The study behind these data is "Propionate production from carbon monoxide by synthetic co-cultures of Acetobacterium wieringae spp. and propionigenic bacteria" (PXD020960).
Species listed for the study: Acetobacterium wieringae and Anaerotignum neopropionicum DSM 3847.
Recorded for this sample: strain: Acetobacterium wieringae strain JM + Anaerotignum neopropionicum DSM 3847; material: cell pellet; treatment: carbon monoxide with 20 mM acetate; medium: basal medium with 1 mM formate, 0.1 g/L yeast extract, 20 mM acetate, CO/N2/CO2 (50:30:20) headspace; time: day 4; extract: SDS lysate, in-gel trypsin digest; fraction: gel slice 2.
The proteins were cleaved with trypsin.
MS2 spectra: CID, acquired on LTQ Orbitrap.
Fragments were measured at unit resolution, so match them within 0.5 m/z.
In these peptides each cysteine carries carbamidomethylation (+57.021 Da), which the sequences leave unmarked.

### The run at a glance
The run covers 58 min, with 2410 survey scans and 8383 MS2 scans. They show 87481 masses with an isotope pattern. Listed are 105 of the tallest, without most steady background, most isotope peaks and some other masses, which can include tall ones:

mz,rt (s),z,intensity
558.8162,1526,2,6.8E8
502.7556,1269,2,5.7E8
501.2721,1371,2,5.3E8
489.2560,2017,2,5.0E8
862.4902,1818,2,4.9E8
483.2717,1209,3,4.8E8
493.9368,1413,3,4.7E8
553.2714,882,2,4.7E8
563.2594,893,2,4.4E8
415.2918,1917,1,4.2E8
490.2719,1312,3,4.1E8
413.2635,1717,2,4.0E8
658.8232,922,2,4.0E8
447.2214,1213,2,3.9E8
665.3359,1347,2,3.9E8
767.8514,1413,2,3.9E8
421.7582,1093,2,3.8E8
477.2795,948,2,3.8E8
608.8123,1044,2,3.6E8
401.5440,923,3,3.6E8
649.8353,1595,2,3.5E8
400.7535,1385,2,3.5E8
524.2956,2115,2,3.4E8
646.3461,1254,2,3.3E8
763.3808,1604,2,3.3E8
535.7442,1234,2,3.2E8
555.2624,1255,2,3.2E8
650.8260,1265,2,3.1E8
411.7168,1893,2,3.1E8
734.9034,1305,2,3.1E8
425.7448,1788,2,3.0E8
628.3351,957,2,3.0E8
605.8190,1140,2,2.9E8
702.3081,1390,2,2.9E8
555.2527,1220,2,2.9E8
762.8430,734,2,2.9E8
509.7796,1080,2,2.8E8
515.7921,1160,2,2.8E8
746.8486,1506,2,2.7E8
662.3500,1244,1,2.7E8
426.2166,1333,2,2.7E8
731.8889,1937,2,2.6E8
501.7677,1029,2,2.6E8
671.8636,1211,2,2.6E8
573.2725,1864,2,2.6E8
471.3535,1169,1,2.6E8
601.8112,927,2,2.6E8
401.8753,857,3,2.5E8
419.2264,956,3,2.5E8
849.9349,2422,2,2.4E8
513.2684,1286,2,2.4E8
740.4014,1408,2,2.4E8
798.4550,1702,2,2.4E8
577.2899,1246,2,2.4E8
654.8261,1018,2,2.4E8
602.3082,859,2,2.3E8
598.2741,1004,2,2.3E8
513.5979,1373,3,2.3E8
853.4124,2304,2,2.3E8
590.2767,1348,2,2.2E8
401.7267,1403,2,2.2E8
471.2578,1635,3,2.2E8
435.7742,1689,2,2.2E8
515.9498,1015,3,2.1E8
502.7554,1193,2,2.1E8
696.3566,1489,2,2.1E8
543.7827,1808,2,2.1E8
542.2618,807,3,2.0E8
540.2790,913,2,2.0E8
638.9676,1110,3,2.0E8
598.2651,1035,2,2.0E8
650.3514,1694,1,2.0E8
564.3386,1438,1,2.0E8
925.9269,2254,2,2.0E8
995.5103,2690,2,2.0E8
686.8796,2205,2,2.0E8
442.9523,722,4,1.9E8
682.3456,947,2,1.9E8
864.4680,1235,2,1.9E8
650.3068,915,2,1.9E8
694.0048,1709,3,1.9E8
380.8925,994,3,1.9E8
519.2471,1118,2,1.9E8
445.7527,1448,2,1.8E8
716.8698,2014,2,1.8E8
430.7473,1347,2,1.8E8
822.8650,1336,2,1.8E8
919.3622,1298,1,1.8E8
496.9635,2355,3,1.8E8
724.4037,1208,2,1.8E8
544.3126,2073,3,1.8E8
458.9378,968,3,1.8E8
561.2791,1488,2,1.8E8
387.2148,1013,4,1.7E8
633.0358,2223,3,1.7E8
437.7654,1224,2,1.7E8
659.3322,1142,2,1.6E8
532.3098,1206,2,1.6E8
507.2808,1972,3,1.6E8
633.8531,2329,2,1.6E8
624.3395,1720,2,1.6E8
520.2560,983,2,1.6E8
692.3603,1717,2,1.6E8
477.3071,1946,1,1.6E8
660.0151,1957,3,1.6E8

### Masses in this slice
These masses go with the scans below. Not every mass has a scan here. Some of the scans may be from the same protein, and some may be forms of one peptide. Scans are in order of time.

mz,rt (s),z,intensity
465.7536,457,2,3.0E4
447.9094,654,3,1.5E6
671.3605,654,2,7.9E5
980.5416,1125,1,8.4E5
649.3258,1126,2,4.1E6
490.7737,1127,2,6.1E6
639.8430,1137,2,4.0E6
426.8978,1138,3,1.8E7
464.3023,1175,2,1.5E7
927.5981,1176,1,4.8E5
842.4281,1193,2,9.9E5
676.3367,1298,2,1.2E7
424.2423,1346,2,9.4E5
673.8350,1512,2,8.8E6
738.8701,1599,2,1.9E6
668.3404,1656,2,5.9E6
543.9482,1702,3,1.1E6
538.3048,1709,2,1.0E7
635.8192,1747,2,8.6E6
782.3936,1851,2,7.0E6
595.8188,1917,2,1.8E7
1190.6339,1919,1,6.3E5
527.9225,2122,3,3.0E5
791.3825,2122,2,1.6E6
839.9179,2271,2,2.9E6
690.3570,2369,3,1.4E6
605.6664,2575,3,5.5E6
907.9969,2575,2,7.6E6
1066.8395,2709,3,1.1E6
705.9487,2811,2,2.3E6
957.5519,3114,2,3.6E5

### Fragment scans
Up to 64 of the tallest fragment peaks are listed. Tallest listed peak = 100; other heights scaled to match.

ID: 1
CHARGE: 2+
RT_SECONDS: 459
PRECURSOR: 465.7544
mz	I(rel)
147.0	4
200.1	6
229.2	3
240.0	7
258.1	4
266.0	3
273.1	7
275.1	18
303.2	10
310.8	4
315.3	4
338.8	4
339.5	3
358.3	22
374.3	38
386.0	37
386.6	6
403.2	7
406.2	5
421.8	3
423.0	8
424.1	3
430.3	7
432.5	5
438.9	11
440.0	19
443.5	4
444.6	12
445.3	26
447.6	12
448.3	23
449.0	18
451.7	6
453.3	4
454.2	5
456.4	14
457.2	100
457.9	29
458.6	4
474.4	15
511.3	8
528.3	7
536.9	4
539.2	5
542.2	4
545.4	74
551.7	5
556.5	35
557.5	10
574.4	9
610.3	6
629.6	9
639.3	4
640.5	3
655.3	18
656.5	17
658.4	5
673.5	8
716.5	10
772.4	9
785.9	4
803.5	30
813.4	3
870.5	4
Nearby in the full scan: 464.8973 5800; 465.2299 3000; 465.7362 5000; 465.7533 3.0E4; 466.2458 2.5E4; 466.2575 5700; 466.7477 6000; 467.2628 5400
Candidates:
  ASNIAAQQK (firm)
Labelled peaks:
147.0  y1 +K
275.1  y2 +Q
403.2  y3 +Q
474.4  y4 +A
545.4  y5 +A
658.4  y6 +I
772.4  y7 +N
386.0  b4
258.1  y2-NH3
511.3  b6-NH3
639.3  b7-NH3
358.3  a4

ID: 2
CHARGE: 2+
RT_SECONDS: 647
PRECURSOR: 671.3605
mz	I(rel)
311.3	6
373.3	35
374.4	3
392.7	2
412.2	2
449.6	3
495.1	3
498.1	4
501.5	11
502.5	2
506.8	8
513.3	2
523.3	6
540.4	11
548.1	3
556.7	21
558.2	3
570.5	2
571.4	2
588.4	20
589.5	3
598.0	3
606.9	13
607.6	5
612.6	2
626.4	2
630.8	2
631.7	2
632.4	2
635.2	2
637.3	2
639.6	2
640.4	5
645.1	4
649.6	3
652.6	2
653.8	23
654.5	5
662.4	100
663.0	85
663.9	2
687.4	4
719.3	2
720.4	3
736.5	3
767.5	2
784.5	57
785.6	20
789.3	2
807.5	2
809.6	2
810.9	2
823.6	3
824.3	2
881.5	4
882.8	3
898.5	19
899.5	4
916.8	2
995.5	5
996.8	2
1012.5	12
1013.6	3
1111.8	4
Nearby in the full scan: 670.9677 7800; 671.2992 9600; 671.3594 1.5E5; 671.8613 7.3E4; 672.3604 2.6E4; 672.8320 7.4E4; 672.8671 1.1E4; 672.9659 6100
Candidates:
  ETVNNPVSKPTR (firm)
Labelled peaks:
373.3  y3 +PTR
501.5  y4 +K
588.4  y5 +S
687.4  y6 +V
784.5  y7 +P
898.5  y8 +N
1012.5  y9 +N
506.8  y9^2+
1111.8  y10 +V
556.7  y10^2+
606.9  y11^2+ +T
558.2  b5
881.5  y8-NH3
995.5  y9-NH3
637.3  b6-H2O
736.5  b7-H2O
662.4  p-H2O^2+
374.4  y3 iso1
502.5  y4 iso1
589.5  y5 iso1
785.6  y7 iso1
899.5  y8 iso1
1013.6  y9 iso1

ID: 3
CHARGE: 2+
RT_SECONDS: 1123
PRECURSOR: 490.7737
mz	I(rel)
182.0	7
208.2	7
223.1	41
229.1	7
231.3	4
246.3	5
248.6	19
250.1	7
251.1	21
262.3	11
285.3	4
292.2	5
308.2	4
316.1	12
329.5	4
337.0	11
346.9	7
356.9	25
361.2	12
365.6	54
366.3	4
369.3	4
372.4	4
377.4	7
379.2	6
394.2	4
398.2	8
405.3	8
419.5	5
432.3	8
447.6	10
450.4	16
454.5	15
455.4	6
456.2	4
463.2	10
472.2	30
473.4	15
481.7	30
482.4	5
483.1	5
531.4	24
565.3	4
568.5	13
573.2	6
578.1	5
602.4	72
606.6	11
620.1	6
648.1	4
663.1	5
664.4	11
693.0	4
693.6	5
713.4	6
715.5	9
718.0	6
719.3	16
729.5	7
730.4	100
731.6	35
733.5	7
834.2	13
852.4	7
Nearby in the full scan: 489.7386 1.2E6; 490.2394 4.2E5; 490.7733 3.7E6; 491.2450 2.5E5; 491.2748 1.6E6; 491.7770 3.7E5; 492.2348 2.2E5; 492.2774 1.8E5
Candidates:
  SYQAGLLTK (firm)
Labelled peaks:
531.4  y5
602.4  y6 +A
730.4  y7 +Q
365.6  y7^2+
447.6  y8^2+ +Y
251.1  b2 +SY
379.2  b3 +Q
450.4  b4 +A
733.5  b7 +GLL
713.4  y7-NH3
432.3  b4-H2O
715.5  b7-H2O
223.1  a2
361.2  y3 or b3-H2O
481.7  p-H2O^2+
731.6  y7 iso1

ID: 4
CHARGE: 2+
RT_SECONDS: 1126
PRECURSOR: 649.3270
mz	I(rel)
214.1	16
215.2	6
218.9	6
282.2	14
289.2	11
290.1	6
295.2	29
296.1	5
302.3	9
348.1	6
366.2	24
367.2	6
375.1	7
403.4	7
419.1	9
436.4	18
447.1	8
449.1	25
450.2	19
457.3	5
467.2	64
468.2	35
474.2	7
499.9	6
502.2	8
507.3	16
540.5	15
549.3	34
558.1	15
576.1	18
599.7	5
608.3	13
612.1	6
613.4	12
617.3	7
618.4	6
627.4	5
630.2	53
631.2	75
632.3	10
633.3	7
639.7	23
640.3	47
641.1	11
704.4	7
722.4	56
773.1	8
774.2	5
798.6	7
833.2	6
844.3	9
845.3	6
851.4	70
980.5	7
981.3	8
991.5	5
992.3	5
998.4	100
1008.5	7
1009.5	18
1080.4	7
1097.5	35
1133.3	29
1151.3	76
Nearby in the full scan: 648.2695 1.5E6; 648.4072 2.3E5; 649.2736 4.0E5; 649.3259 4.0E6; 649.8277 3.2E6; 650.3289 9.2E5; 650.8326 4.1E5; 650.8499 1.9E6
Candidates:
  VTVFENTAM[Oxidation]AAK (firm)
Labelled peaks:
289.2  y3 +AAK
436.4  y4 +M[Oxidation]
507.3  y5 +A
608.3  y6 +T
722.4  y7 +N
851.4  y8 +E
998.4  y9 +F
499.9  y9^2+
1097.5  y10 +V
549.3  y10^2+
599.7  y11^2+ +T
447.1  b4
576.1  b5 +E
1009.5  b9
704.4  y7-H2O
833.2  y8-H2O
980.5  y9-H2O
540.5  y10-H2O^2+
282.2  b3-H2O
558.1  b5-H2O
844.3  b8-H2O
991.5  b9-H2O
419.1  y4-NH3 or a4
640.3  p-H2O^2+

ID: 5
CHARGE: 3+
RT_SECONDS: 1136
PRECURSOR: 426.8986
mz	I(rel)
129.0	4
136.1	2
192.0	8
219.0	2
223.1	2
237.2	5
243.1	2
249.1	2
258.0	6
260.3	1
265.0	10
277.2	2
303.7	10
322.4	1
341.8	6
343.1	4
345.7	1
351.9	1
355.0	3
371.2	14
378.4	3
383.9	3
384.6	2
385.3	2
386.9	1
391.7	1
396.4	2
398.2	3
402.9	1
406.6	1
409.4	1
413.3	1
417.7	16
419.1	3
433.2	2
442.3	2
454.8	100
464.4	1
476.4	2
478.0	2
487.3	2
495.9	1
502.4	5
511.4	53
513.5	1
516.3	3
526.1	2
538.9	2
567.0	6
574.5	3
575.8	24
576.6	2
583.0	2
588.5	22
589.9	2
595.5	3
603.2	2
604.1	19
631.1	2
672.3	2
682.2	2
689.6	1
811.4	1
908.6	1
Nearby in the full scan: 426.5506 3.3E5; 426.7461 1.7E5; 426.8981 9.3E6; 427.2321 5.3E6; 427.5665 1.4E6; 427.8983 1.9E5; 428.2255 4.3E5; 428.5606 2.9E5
Candidates:
  AGELPEGSHILR (firm)
Labelled peaks:
341.8  y6^2+
454.8  y8^2+ +PE
303.7  y8^3+
511.4  y9^2+ +L
575.8  y10^2+ +E
604.1  y11^2+ +G
129.0  b2 +AG
258.0  b3 +E
502.4  y9-H2O^2+
567.0  y10-H2O^2+
343.1  a4
371.2  b4 or b8^2+

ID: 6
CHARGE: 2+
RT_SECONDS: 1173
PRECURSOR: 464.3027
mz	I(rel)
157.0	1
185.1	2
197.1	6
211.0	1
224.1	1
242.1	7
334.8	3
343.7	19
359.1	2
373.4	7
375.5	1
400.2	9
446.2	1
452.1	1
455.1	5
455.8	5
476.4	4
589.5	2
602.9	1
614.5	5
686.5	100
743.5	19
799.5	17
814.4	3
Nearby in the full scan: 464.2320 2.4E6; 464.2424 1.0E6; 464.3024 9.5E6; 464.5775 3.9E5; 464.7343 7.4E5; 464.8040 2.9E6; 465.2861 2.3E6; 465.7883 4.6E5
Candidates:
  KLPITISR (firm)
Labelled peaks:
476.4  y4
686.5  y6 +PI
343.7  y6^2+
799.5  y7 +L
400.2  y7^2+
242.1  b2 +KL
334.8  y6-H2O^2+

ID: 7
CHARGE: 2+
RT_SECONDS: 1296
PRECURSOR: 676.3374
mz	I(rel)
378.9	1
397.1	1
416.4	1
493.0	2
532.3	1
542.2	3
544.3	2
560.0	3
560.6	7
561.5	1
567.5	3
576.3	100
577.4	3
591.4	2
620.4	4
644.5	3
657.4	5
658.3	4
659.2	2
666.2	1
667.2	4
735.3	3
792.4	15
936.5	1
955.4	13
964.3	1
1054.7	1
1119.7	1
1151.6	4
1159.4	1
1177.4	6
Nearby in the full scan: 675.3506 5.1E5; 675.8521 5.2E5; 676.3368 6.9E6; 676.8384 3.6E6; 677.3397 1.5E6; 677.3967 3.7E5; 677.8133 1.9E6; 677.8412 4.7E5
Candidates:
  SLPVYGDGM[Oxidation]QIR (firm)
Labelled peaks:
620.4  y5
735.3  y6 +D
792.4  y7 +G
955.4  y8 +Y
1151.6  y10 +PV
576.3  y10^2+
936.5  b9
1177.4  b11 +QI
567.5  y10-H2O^2+
542.2  b5-H2O
667.2  p-H2O^2+

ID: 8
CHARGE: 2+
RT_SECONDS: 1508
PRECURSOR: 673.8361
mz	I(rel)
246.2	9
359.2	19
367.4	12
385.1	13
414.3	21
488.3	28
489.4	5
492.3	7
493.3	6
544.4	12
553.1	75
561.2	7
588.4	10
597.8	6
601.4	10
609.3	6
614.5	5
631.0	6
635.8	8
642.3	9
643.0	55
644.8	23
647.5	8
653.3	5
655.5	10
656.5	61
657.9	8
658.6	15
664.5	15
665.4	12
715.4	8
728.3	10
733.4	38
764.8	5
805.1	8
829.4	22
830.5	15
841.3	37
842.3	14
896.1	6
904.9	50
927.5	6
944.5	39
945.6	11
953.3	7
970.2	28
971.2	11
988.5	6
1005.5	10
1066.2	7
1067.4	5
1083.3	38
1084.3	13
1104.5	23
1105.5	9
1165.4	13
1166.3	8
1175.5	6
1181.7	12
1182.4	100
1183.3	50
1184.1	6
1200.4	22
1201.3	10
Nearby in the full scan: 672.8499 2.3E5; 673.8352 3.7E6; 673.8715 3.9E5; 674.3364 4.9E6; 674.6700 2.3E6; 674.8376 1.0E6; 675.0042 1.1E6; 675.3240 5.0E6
Candidates:
  ELCDNNLELVK (firm)
Labelled peaks:
246.2  y2 +VK
359.2  y3 +L
488.3  y4 +E
601.4  y5 +L
715.4  y6 +N
829.4  y7 +N
944.5  y8 +D
1104.5  y9 +C
553.1  y9^2+
609.3  y10^2+ +L
988.5  b8
927.5  y8-NH3
385.1  b3-H2O
728.3  b6-H2O
841.3  b7-H2O
489.4  y4 iso1
945.6  y8 iso1
1105.5  y9 iso1

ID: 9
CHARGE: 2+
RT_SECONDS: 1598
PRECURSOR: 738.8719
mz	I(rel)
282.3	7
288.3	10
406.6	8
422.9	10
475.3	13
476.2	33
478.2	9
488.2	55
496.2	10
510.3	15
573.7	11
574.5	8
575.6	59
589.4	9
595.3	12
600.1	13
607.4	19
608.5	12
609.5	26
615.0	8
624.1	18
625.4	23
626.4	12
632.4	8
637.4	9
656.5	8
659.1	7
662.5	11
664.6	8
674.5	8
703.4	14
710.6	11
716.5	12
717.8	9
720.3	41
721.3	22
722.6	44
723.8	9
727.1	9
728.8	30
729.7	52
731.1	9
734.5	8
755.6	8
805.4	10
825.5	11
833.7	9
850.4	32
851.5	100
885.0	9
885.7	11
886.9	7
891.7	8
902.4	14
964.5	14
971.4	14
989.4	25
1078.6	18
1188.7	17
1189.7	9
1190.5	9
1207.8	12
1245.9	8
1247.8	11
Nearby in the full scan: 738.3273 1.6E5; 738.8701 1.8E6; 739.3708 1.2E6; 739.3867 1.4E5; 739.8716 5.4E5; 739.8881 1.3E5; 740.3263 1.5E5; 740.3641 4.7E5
Candidates:
  VAVENIEFSPESR (firm)
Labelled peaks:
488.2  y4
575.6  y5 +S
722.6  y6 +F
851.5  y7 +E
964.5  y8 +I
1078.6  y9 +N
1207.8  y10 +E
755.6  b7
902.4  b8 +F
989.4  b9 +S
496.2  b5-NH3
609.5  b6-NH3
971.4  b9-H2O
729.7  p-H2O^2+
723.8  y6 iso1

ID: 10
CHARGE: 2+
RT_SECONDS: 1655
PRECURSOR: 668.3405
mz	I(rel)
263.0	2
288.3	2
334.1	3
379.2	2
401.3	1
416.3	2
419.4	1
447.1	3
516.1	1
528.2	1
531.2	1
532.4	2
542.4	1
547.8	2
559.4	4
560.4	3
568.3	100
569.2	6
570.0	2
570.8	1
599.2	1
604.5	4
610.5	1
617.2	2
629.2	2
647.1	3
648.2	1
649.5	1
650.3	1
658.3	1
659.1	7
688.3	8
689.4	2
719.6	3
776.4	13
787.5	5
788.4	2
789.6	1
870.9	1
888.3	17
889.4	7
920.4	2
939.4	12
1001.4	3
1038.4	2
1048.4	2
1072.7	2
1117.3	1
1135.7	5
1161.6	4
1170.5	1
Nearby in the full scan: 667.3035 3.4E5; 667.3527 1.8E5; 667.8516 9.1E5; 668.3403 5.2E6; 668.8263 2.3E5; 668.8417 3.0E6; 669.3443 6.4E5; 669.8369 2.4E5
Relative to scan 7, this peptide measures about 15.99 Da lighter. Shifted by that mass: that scan's b11 to 1161.6, y5 to 604.5, y6 to 719.6, y7 to 776.4, y8 to 939.4.
Candidates:
  SLPVYGDGMQIR (firm)
Labelled peaks:
604.5  y5
719.6  y6 +D
776.4  y7 +G
939.4  y8 +Y
1038.4  y9 +V
1135.7  y10 +P
568.3  y10^2+
1048.4  b10
1161.6  b11 +I
559.4  y10-H2O^2+

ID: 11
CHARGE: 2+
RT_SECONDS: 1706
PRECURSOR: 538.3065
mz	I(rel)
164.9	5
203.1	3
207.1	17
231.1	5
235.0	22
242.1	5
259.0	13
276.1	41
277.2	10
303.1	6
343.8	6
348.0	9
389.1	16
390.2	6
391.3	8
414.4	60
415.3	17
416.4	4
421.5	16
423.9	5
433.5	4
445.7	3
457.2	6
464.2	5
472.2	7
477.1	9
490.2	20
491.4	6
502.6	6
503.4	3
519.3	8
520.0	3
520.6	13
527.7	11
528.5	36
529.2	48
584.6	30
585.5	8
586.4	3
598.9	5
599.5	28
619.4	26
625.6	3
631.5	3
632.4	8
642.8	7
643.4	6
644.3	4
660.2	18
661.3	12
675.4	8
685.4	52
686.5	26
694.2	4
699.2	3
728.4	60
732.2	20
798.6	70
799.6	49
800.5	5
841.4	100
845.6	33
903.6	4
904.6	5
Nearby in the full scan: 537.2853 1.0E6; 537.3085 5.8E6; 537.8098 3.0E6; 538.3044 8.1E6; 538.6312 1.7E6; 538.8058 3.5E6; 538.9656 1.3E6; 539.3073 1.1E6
Candidates:
  AYIEPELLK (tentative)
Labelled peaks:
599.5  y5
728.4  y6 +E
841.4  y7 +I
421.5  y7^2+
235.0  b2 +AY
348.0  b3 +I
477.1  b4 +E
242.1  y2-H2O
685.4  b6-H2O
207.1  a2
529.2  p-H2O^2+
686.5  b6-H2O iso1

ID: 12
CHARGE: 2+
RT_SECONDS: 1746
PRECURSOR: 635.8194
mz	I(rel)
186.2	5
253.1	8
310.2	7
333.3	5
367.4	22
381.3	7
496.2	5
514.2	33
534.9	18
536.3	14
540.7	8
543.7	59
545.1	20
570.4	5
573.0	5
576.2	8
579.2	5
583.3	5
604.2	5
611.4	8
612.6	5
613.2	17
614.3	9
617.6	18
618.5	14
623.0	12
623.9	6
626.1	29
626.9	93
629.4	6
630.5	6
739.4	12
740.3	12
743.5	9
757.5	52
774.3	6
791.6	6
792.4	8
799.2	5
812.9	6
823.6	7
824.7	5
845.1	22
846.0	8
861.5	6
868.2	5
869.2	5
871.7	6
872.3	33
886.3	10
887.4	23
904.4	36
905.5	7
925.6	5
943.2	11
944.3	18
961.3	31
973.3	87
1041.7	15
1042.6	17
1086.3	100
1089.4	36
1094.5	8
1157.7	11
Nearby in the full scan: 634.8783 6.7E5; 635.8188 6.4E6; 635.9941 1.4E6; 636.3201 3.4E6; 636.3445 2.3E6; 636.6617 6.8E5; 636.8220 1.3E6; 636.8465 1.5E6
Candidates:
  IALTDNEFGKY (firm)
Labelled peaks:
310.2  y2 +KY
872.3  y7
973.3  y8 +T
1086.3  y9 +L
543.7  y9^2+
579.2  y10^2+ +A
904.4  b8
961.3  b9 +G
1089.4  b10 +K
534.9  y9-H2O^2+
381.3  b4-H2O
886.3  b8-H2O
887.4  b8-NH3
944.3  b9-NH3
514.2  y4 or b5
739.4  b7-H2O or y6-H2O
757.5  y6 or b7
626.9  p-H2O^2+
905.5  b8 iso1

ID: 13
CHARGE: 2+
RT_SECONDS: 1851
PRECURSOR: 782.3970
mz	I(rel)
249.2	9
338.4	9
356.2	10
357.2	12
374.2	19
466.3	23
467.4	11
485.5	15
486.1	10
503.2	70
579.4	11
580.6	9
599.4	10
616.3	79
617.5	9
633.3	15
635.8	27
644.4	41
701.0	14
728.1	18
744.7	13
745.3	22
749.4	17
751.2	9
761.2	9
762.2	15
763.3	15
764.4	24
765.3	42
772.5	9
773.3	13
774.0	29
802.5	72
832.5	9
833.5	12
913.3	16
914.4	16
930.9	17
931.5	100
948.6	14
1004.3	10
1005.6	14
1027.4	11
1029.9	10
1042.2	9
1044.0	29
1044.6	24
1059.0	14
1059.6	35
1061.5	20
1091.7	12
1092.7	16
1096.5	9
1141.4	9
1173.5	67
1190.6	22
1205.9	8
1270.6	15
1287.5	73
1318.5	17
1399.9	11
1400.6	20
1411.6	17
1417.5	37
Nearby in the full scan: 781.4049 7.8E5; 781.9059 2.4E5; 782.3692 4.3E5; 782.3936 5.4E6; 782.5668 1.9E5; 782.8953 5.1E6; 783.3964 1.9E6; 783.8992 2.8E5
Candidates:
  YLNNQEWLEQVK (firm)
Labelled peaks:
503.2  y4
616.3  y5 +L
802.5  y6 +W
931.5  y7 +E
466.3  y7^2+
1059.6  y8 +Q
1173.5  y9 +N
1287.5  y10 +N
644.4  y10^2+
701.0  y11^2+ +L
633.3  b5
762.2  b6 +E
1061.5  b8 +WL
1190.6  b9 +E
1318.5  b10 +Q
1417.5  b11 +V
356.2  y3-H2O
357.2  y3-NH3
486.1  y4-NH3
599.4  y5-NH3
914.4  y7-NH3
1270.6  y10-NH3
745.3  b6-NH3
249.2  a2
374.2  y3 or b3-NH3
1400.6  y11 or b11-NH3
773.3  p-H2O^2+
617.5  y5 iso1

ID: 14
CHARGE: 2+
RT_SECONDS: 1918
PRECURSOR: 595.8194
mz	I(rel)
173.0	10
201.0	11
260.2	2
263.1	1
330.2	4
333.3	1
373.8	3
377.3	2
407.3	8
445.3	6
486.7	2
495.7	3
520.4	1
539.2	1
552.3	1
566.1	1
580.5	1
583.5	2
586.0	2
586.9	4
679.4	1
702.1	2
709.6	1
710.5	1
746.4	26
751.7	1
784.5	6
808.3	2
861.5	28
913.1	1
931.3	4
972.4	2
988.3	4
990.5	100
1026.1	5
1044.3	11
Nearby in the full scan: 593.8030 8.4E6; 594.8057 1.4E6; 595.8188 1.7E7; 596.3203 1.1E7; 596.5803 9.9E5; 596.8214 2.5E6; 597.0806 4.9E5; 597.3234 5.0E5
Candidates:
  SIEDPEIFIK (firm)
Labelled peaks:
260.2  y2 +IK
407.3  y3 +F
520.4  y4 +I
746.4  y6 +PE
373.8  y6^2+
861.5  y7 +D
990.5  y8 +E
495.7  y8^2+
201.0  b2 +SI
330.2  b3 +E
445.3  b4 +D
784.5  b7 +PEI
931.3  b8 +F
1044.3  b9 +I
173.0  a2
586.9  p-H2O^2+

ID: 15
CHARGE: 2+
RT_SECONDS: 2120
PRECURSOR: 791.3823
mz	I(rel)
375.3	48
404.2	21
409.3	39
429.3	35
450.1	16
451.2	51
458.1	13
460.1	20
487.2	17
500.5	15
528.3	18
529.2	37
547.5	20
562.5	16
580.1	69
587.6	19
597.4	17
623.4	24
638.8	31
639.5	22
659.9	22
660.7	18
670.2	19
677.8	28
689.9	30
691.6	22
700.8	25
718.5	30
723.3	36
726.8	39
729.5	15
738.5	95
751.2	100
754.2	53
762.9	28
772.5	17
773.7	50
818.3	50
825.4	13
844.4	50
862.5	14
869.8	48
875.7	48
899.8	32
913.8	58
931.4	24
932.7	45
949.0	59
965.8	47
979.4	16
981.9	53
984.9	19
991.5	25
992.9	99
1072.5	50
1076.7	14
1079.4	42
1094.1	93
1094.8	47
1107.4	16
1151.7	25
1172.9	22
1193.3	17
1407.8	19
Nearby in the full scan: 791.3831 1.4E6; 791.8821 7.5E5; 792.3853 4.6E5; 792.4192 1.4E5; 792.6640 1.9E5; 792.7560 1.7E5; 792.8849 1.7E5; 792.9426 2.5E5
Candidates:
  GLAFVDQLSAEEM[Oxidation]R (firm)
Labelled peaks:
451.2  y3 +EM[Oxidation]R
580.1  y4 +E
738.5  y6 +SA
979.4  y8 +QL
1193.3  y10 +VD
597.4  y10^2+
762.9  y13^2+ +LAF
844.4  b8
931.4  b9 +S
1407.8  b13

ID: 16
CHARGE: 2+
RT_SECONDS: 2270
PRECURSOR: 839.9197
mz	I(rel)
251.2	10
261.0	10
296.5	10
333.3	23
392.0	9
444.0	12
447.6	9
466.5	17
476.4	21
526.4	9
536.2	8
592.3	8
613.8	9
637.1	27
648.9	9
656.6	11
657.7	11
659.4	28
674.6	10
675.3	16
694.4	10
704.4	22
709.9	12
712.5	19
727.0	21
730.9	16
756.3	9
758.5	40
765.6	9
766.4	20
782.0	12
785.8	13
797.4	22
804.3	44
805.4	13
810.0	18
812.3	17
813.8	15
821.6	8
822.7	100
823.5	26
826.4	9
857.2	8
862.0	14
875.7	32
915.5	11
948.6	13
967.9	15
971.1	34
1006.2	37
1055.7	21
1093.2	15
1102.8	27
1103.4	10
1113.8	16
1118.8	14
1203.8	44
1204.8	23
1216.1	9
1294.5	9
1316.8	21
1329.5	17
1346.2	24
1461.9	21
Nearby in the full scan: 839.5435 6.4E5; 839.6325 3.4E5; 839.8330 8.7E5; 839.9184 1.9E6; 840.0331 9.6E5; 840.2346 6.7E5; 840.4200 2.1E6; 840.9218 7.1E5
Candidates:
  TNFITNAIDQDIADK (good)
Labelled peaks:
333.3  y3 +ADK
804.3  y7
1102.8  y10 +NAI
1203.8  y11 +T
1316.8  y12 +I
476.4  b4
875.7  b8
1118.8  b10 +DQ
674.6  b6-NH3
805.4  y7 iso1
1204.8  y11 iso1

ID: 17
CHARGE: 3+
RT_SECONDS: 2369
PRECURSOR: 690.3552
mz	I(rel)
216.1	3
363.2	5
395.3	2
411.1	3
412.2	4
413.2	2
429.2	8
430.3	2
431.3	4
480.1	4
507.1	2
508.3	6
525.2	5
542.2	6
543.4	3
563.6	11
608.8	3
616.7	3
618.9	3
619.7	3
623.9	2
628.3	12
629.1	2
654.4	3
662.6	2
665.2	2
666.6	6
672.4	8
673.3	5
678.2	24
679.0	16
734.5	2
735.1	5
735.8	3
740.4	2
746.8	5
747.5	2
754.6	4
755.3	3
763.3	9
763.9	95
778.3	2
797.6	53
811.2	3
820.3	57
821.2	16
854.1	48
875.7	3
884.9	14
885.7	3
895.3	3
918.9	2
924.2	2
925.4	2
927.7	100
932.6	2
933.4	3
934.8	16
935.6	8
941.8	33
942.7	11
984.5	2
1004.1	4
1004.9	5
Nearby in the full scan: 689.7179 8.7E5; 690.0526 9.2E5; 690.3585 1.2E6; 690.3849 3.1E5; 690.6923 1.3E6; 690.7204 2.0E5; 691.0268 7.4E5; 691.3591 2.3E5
Candidates:
  TNFITNAIDQDIADKVYK (good)
Labelled peaks:
654.4  y11^2+
797.6  y14^2+ +TNA
854.1  y15^2+ +I
927.7  y16^2+ +F
984.5  y17^2+ +N
216.1  b2 +TN
363.2  b3 +F

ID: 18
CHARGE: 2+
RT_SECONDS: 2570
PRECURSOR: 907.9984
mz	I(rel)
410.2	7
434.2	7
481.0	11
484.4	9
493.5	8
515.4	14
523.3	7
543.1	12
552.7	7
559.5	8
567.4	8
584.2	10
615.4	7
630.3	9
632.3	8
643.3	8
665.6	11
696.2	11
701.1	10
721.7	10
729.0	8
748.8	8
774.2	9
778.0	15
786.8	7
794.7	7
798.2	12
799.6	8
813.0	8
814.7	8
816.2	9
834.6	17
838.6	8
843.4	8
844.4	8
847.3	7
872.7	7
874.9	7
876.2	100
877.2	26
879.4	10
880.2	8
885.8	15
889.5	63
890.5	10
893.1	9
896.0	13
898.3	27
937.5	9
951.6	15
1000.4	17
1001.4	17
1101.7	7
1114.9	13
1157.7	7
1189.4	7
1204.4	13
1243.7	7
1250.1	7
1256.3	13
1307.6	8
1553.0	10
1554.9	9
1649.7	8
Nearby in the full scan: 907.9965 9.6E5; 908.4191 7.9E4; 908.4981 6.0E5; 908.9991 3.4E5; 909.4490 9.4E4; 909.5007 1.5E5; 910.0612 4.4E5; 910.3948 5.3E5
Candidates:
  IATTTAAALNQIVDDVAK (good)
Labelled peaks:
1001.4  y9
1256.3  y12 +AAL
630.3  b7
701.1  b8 +A

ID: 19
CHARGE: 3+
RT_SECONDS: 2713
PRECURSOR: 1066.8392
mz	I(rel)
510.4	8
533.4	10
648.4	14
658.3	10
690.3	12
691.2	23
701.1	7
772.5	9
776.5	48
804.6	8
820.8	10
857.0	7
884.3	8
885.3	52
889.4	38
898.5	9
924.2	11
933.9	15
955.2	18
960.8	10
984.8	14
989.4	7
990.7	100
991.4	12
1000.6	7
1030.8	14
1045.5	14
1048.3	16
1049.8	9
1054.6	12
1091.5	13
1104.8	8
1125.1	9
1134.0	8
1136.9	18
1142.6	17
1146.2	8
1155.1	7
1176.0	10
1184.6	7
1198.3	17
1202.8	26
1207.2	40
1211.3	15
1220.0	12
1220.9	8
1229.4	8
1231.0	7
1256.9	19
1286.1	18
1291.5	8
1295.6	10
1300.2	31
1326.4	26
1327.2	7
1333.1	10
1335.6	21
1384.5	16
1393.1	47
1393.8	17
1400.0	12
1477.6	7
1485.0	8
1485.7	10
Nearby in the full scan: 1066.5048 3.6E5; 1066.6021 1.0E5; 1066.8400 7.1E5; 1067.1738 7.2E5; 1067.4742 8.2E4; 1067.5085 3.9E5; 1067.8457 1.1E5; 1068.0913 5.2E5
Candidates:
  LDAIDASVESDNTLLKEYETTIQDDENR with an M+1 precursor (firm)
Labelled peaks:
533.4  y4
648.4  y5 +D
776.5  y6 +Q
889.4  y7 +I
990.7  y8 +T
1091.5  y9 +T
984.8  y16^2+
1142.6  y19^2+ +SDN
1207.2  y20^2+ +E
1256.9  y21^2+ +V
1300.2  y22^2+ +S
1335.6  y23^2+ +A
1393.1  y24^2+ +D
989.4  b18^2+
1104.8  b20^2+ +ET
1155.1  b21^2+ +T
1198.3  y20-H2O^2+
510.4  b5-H2O
1146.2  b21-H2O^2+

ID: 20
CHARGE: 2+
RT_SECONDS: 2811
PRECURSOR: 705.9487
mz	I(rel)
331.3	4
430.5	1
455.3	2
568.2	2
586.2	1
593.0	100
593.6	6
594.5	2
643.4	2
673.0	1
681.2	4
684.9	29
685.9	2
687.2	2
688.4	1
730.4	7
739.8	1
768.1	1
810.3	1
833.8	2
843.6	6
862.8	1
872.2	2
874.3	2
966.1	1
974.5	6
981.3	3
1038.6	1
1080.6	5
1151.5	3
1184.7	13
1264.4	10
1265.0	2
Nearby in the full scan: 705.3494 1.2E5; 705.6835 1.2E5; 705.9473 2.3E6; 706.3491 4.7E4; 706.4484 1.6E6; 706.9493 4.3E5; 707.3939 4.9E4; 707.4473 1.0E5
Candidates:
  LIPLMISNVVALK (good)
Labelled peaks:
331.3  y3 +ALK
643.4  y6 +NVV
730.4  y7 +S
843.6  y8 +I
974.5  y9 +M
1184.7  y11 +PL
593.0  y11^2+
568.2  b5
681.2  b6 +I
981.3  b9 +SNV
1080.6  b10 +V
1151.5  b11 +A

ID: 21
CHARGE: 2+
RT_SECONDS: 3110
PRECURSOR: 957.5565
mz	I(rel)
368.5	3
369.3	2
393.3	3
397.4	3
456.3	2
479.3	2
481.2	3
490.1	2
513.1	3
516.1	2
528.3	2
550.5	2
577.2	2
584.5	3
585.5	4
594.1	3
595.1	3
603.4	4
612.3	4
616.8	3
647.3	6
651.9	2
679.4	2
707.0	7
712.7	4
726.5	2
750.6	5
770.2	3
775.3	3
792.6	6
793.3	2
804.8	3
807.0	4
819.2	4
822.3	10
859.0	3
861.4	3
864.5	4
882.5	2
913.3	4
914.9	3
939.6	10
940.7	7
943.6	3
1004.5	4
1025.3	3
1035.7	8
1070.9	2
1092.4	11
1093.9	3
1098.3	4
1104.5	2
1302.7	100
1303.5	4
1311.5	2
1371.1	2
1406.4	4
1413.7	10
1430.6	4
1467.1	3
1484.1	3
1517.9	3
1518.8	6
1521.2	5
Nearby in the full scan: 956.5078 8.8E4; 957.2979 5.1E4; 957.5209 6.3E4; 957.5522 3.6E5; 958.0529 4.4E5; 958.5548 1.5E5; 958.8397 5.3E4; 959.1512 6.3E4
Candidates:
  IGILSQPIGAVDFITEIK (good)
Labelled peaks:
490.1  y4
603.4  y5 +I
1092.4  y10
1302.7  y12 +PI
651.9  y12^2+
1430.6  y13 +Q
612.3  b6
822.3  b8 +PI
1413.7  y13-NH3
861.4  b9-H2O
456.3  a5
1303.5  y12 iso1

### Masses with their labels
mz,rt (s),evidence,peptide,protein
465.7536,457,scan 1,ASNIAAQQK,SPFH domain-containing protein (A0ABY6HL07)
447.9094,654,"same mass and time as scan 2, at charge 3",ETVNNPVSKPTR,HAMP domain-containing protein (A0A5D0WVI5)
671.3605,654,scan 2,ETVNNPVSKPTR,HAMP domain-containing protein (A0A5D0WVI5)
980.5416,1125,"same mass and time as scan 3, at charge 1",SYQAGLLTK,pheA
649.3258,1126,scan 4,VTVFENTAM[Oxidation]AAK,pheA
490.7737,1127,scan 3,SYQAGLLTK,pheA
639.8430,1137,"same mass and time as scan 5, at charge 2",AGELPEGSHILR,Glutamine--tRNA ligase (A0A5D0WJZ3)
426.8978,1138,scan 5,AGELPEGSHILR,Glutamine--tRNA ligase (A0A5D0WJZ3)
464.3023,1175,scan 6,KLPITISR,rfbB
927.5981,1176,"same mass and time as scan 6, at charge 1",KLPITISR,rfbB
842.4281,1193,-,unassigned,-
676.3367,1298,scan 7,SLPVYGDGM[Oxidation]QIR,rfbB
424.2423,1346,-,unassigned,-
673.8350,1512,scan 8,ELCDNNLELVK,HAMP domain-containing protein (A0A5D0WVI5)
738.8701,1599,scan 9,VAVENIEFSPESR,SPFH domain-containing protein (A0ABY6HL07)
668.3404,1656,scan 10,SLPVYGDGMQIR,rfbB
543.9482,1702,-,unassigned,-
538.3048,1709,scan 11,AYIEPELLK (only a guess),"Glutamine--tRNA ligase (A0A5D0WJZ3), if the peptide is right"
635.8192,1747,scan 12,IALTDNEFGKY,HAMP domain-containing protein (A0A5D0WVI5)
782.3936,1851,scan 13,YLNNQEWLEQVK,rfbB
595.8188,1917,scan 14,SIEDPEIFIK,rfbB
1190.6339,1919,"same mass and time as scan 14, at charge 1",SIEDPEIFIK,rfbB
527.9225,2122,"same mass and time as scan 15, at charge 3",GLAFVDQLSAEEM[Oxidation]R,Glutamine--tRNA ligase (A0A5D0WJZ3)
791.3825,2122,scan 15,GLAFVDQLSAEEM[Oxidation]R,Glutamine--tRNA ligase (A0A5D0WJZ3)
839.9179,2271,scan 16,TNFITNAIDQDIADK,Glutamine--tRNA ligase (A0A5D0WJZ3)
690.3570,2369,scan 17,TNFITNAIDQDIADKVYK,Glutamine--tRNA ligase (A0A5D0WJZ3)
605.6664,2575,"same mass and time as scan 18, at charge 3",IATTTAAALNQIVDDVAK,HAMP domain-containing protein (A0A5D0WVI5)
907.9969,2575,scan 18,IATTTAAALNQIVDDVAK,HAMP domain-containing protein (A0A5D0WVI5)
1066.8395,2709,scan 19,LDAIDASVESDNTLLKEYETTIQDDENR with an M+1 precursor,HAMP domain-containing protein (A0A5D0WVI5)
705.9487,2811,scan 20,LIPLMISNVVALK,rfbB
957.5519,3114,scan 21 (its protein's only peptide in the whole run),IGILSQPIGAVDFITEIK,GTP cyclohydrolase 1 type 2 homolog (A0ABY6HHB8) (rests on one peptide)

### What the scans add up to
- Scans 1 and 9: 2 peptides of SPFH domain-containing protein (LNN31_09135, A0ABY6HL07). These scans cover residues 255-267 and 290-298 of its 374 residues.
- Scans 2, 8, 12, 18 and 19: 5 peptides of HAMP domain-containing protein (FXB42_00665, A0A5D0WVI5). These scans cover residues 86-113, 128-138, 430-447 and 537-559 of its 559 residues.
- Scans 3 and 4: 2 peptides of Bifunctional chorismate mutase/prephenate dehydratase (pheA, A0A136WFM1, Anaerotignum neopropionicum). These scans cover residues 80-88 and 231-242 of its 379 residues.
- Scans 5, 15, 16 and 17: 4 peptides of Glutamine--tRNA ligase (FXB42_09865, A0A5D0WJZ3). These scans cover residues 8-25, 119-132 and 164-175 of its 556 residues. Scan 11 may belong here too.
- Scans 6, 7, 10, 13, 14 and 20: 5 peptides of dTDP-glucose 4,6-dehydratase (rfbB, A0A5D0WV44). These scans cover residues 91-100, 184-191, 205-229 and 341-352 of its 367 residues.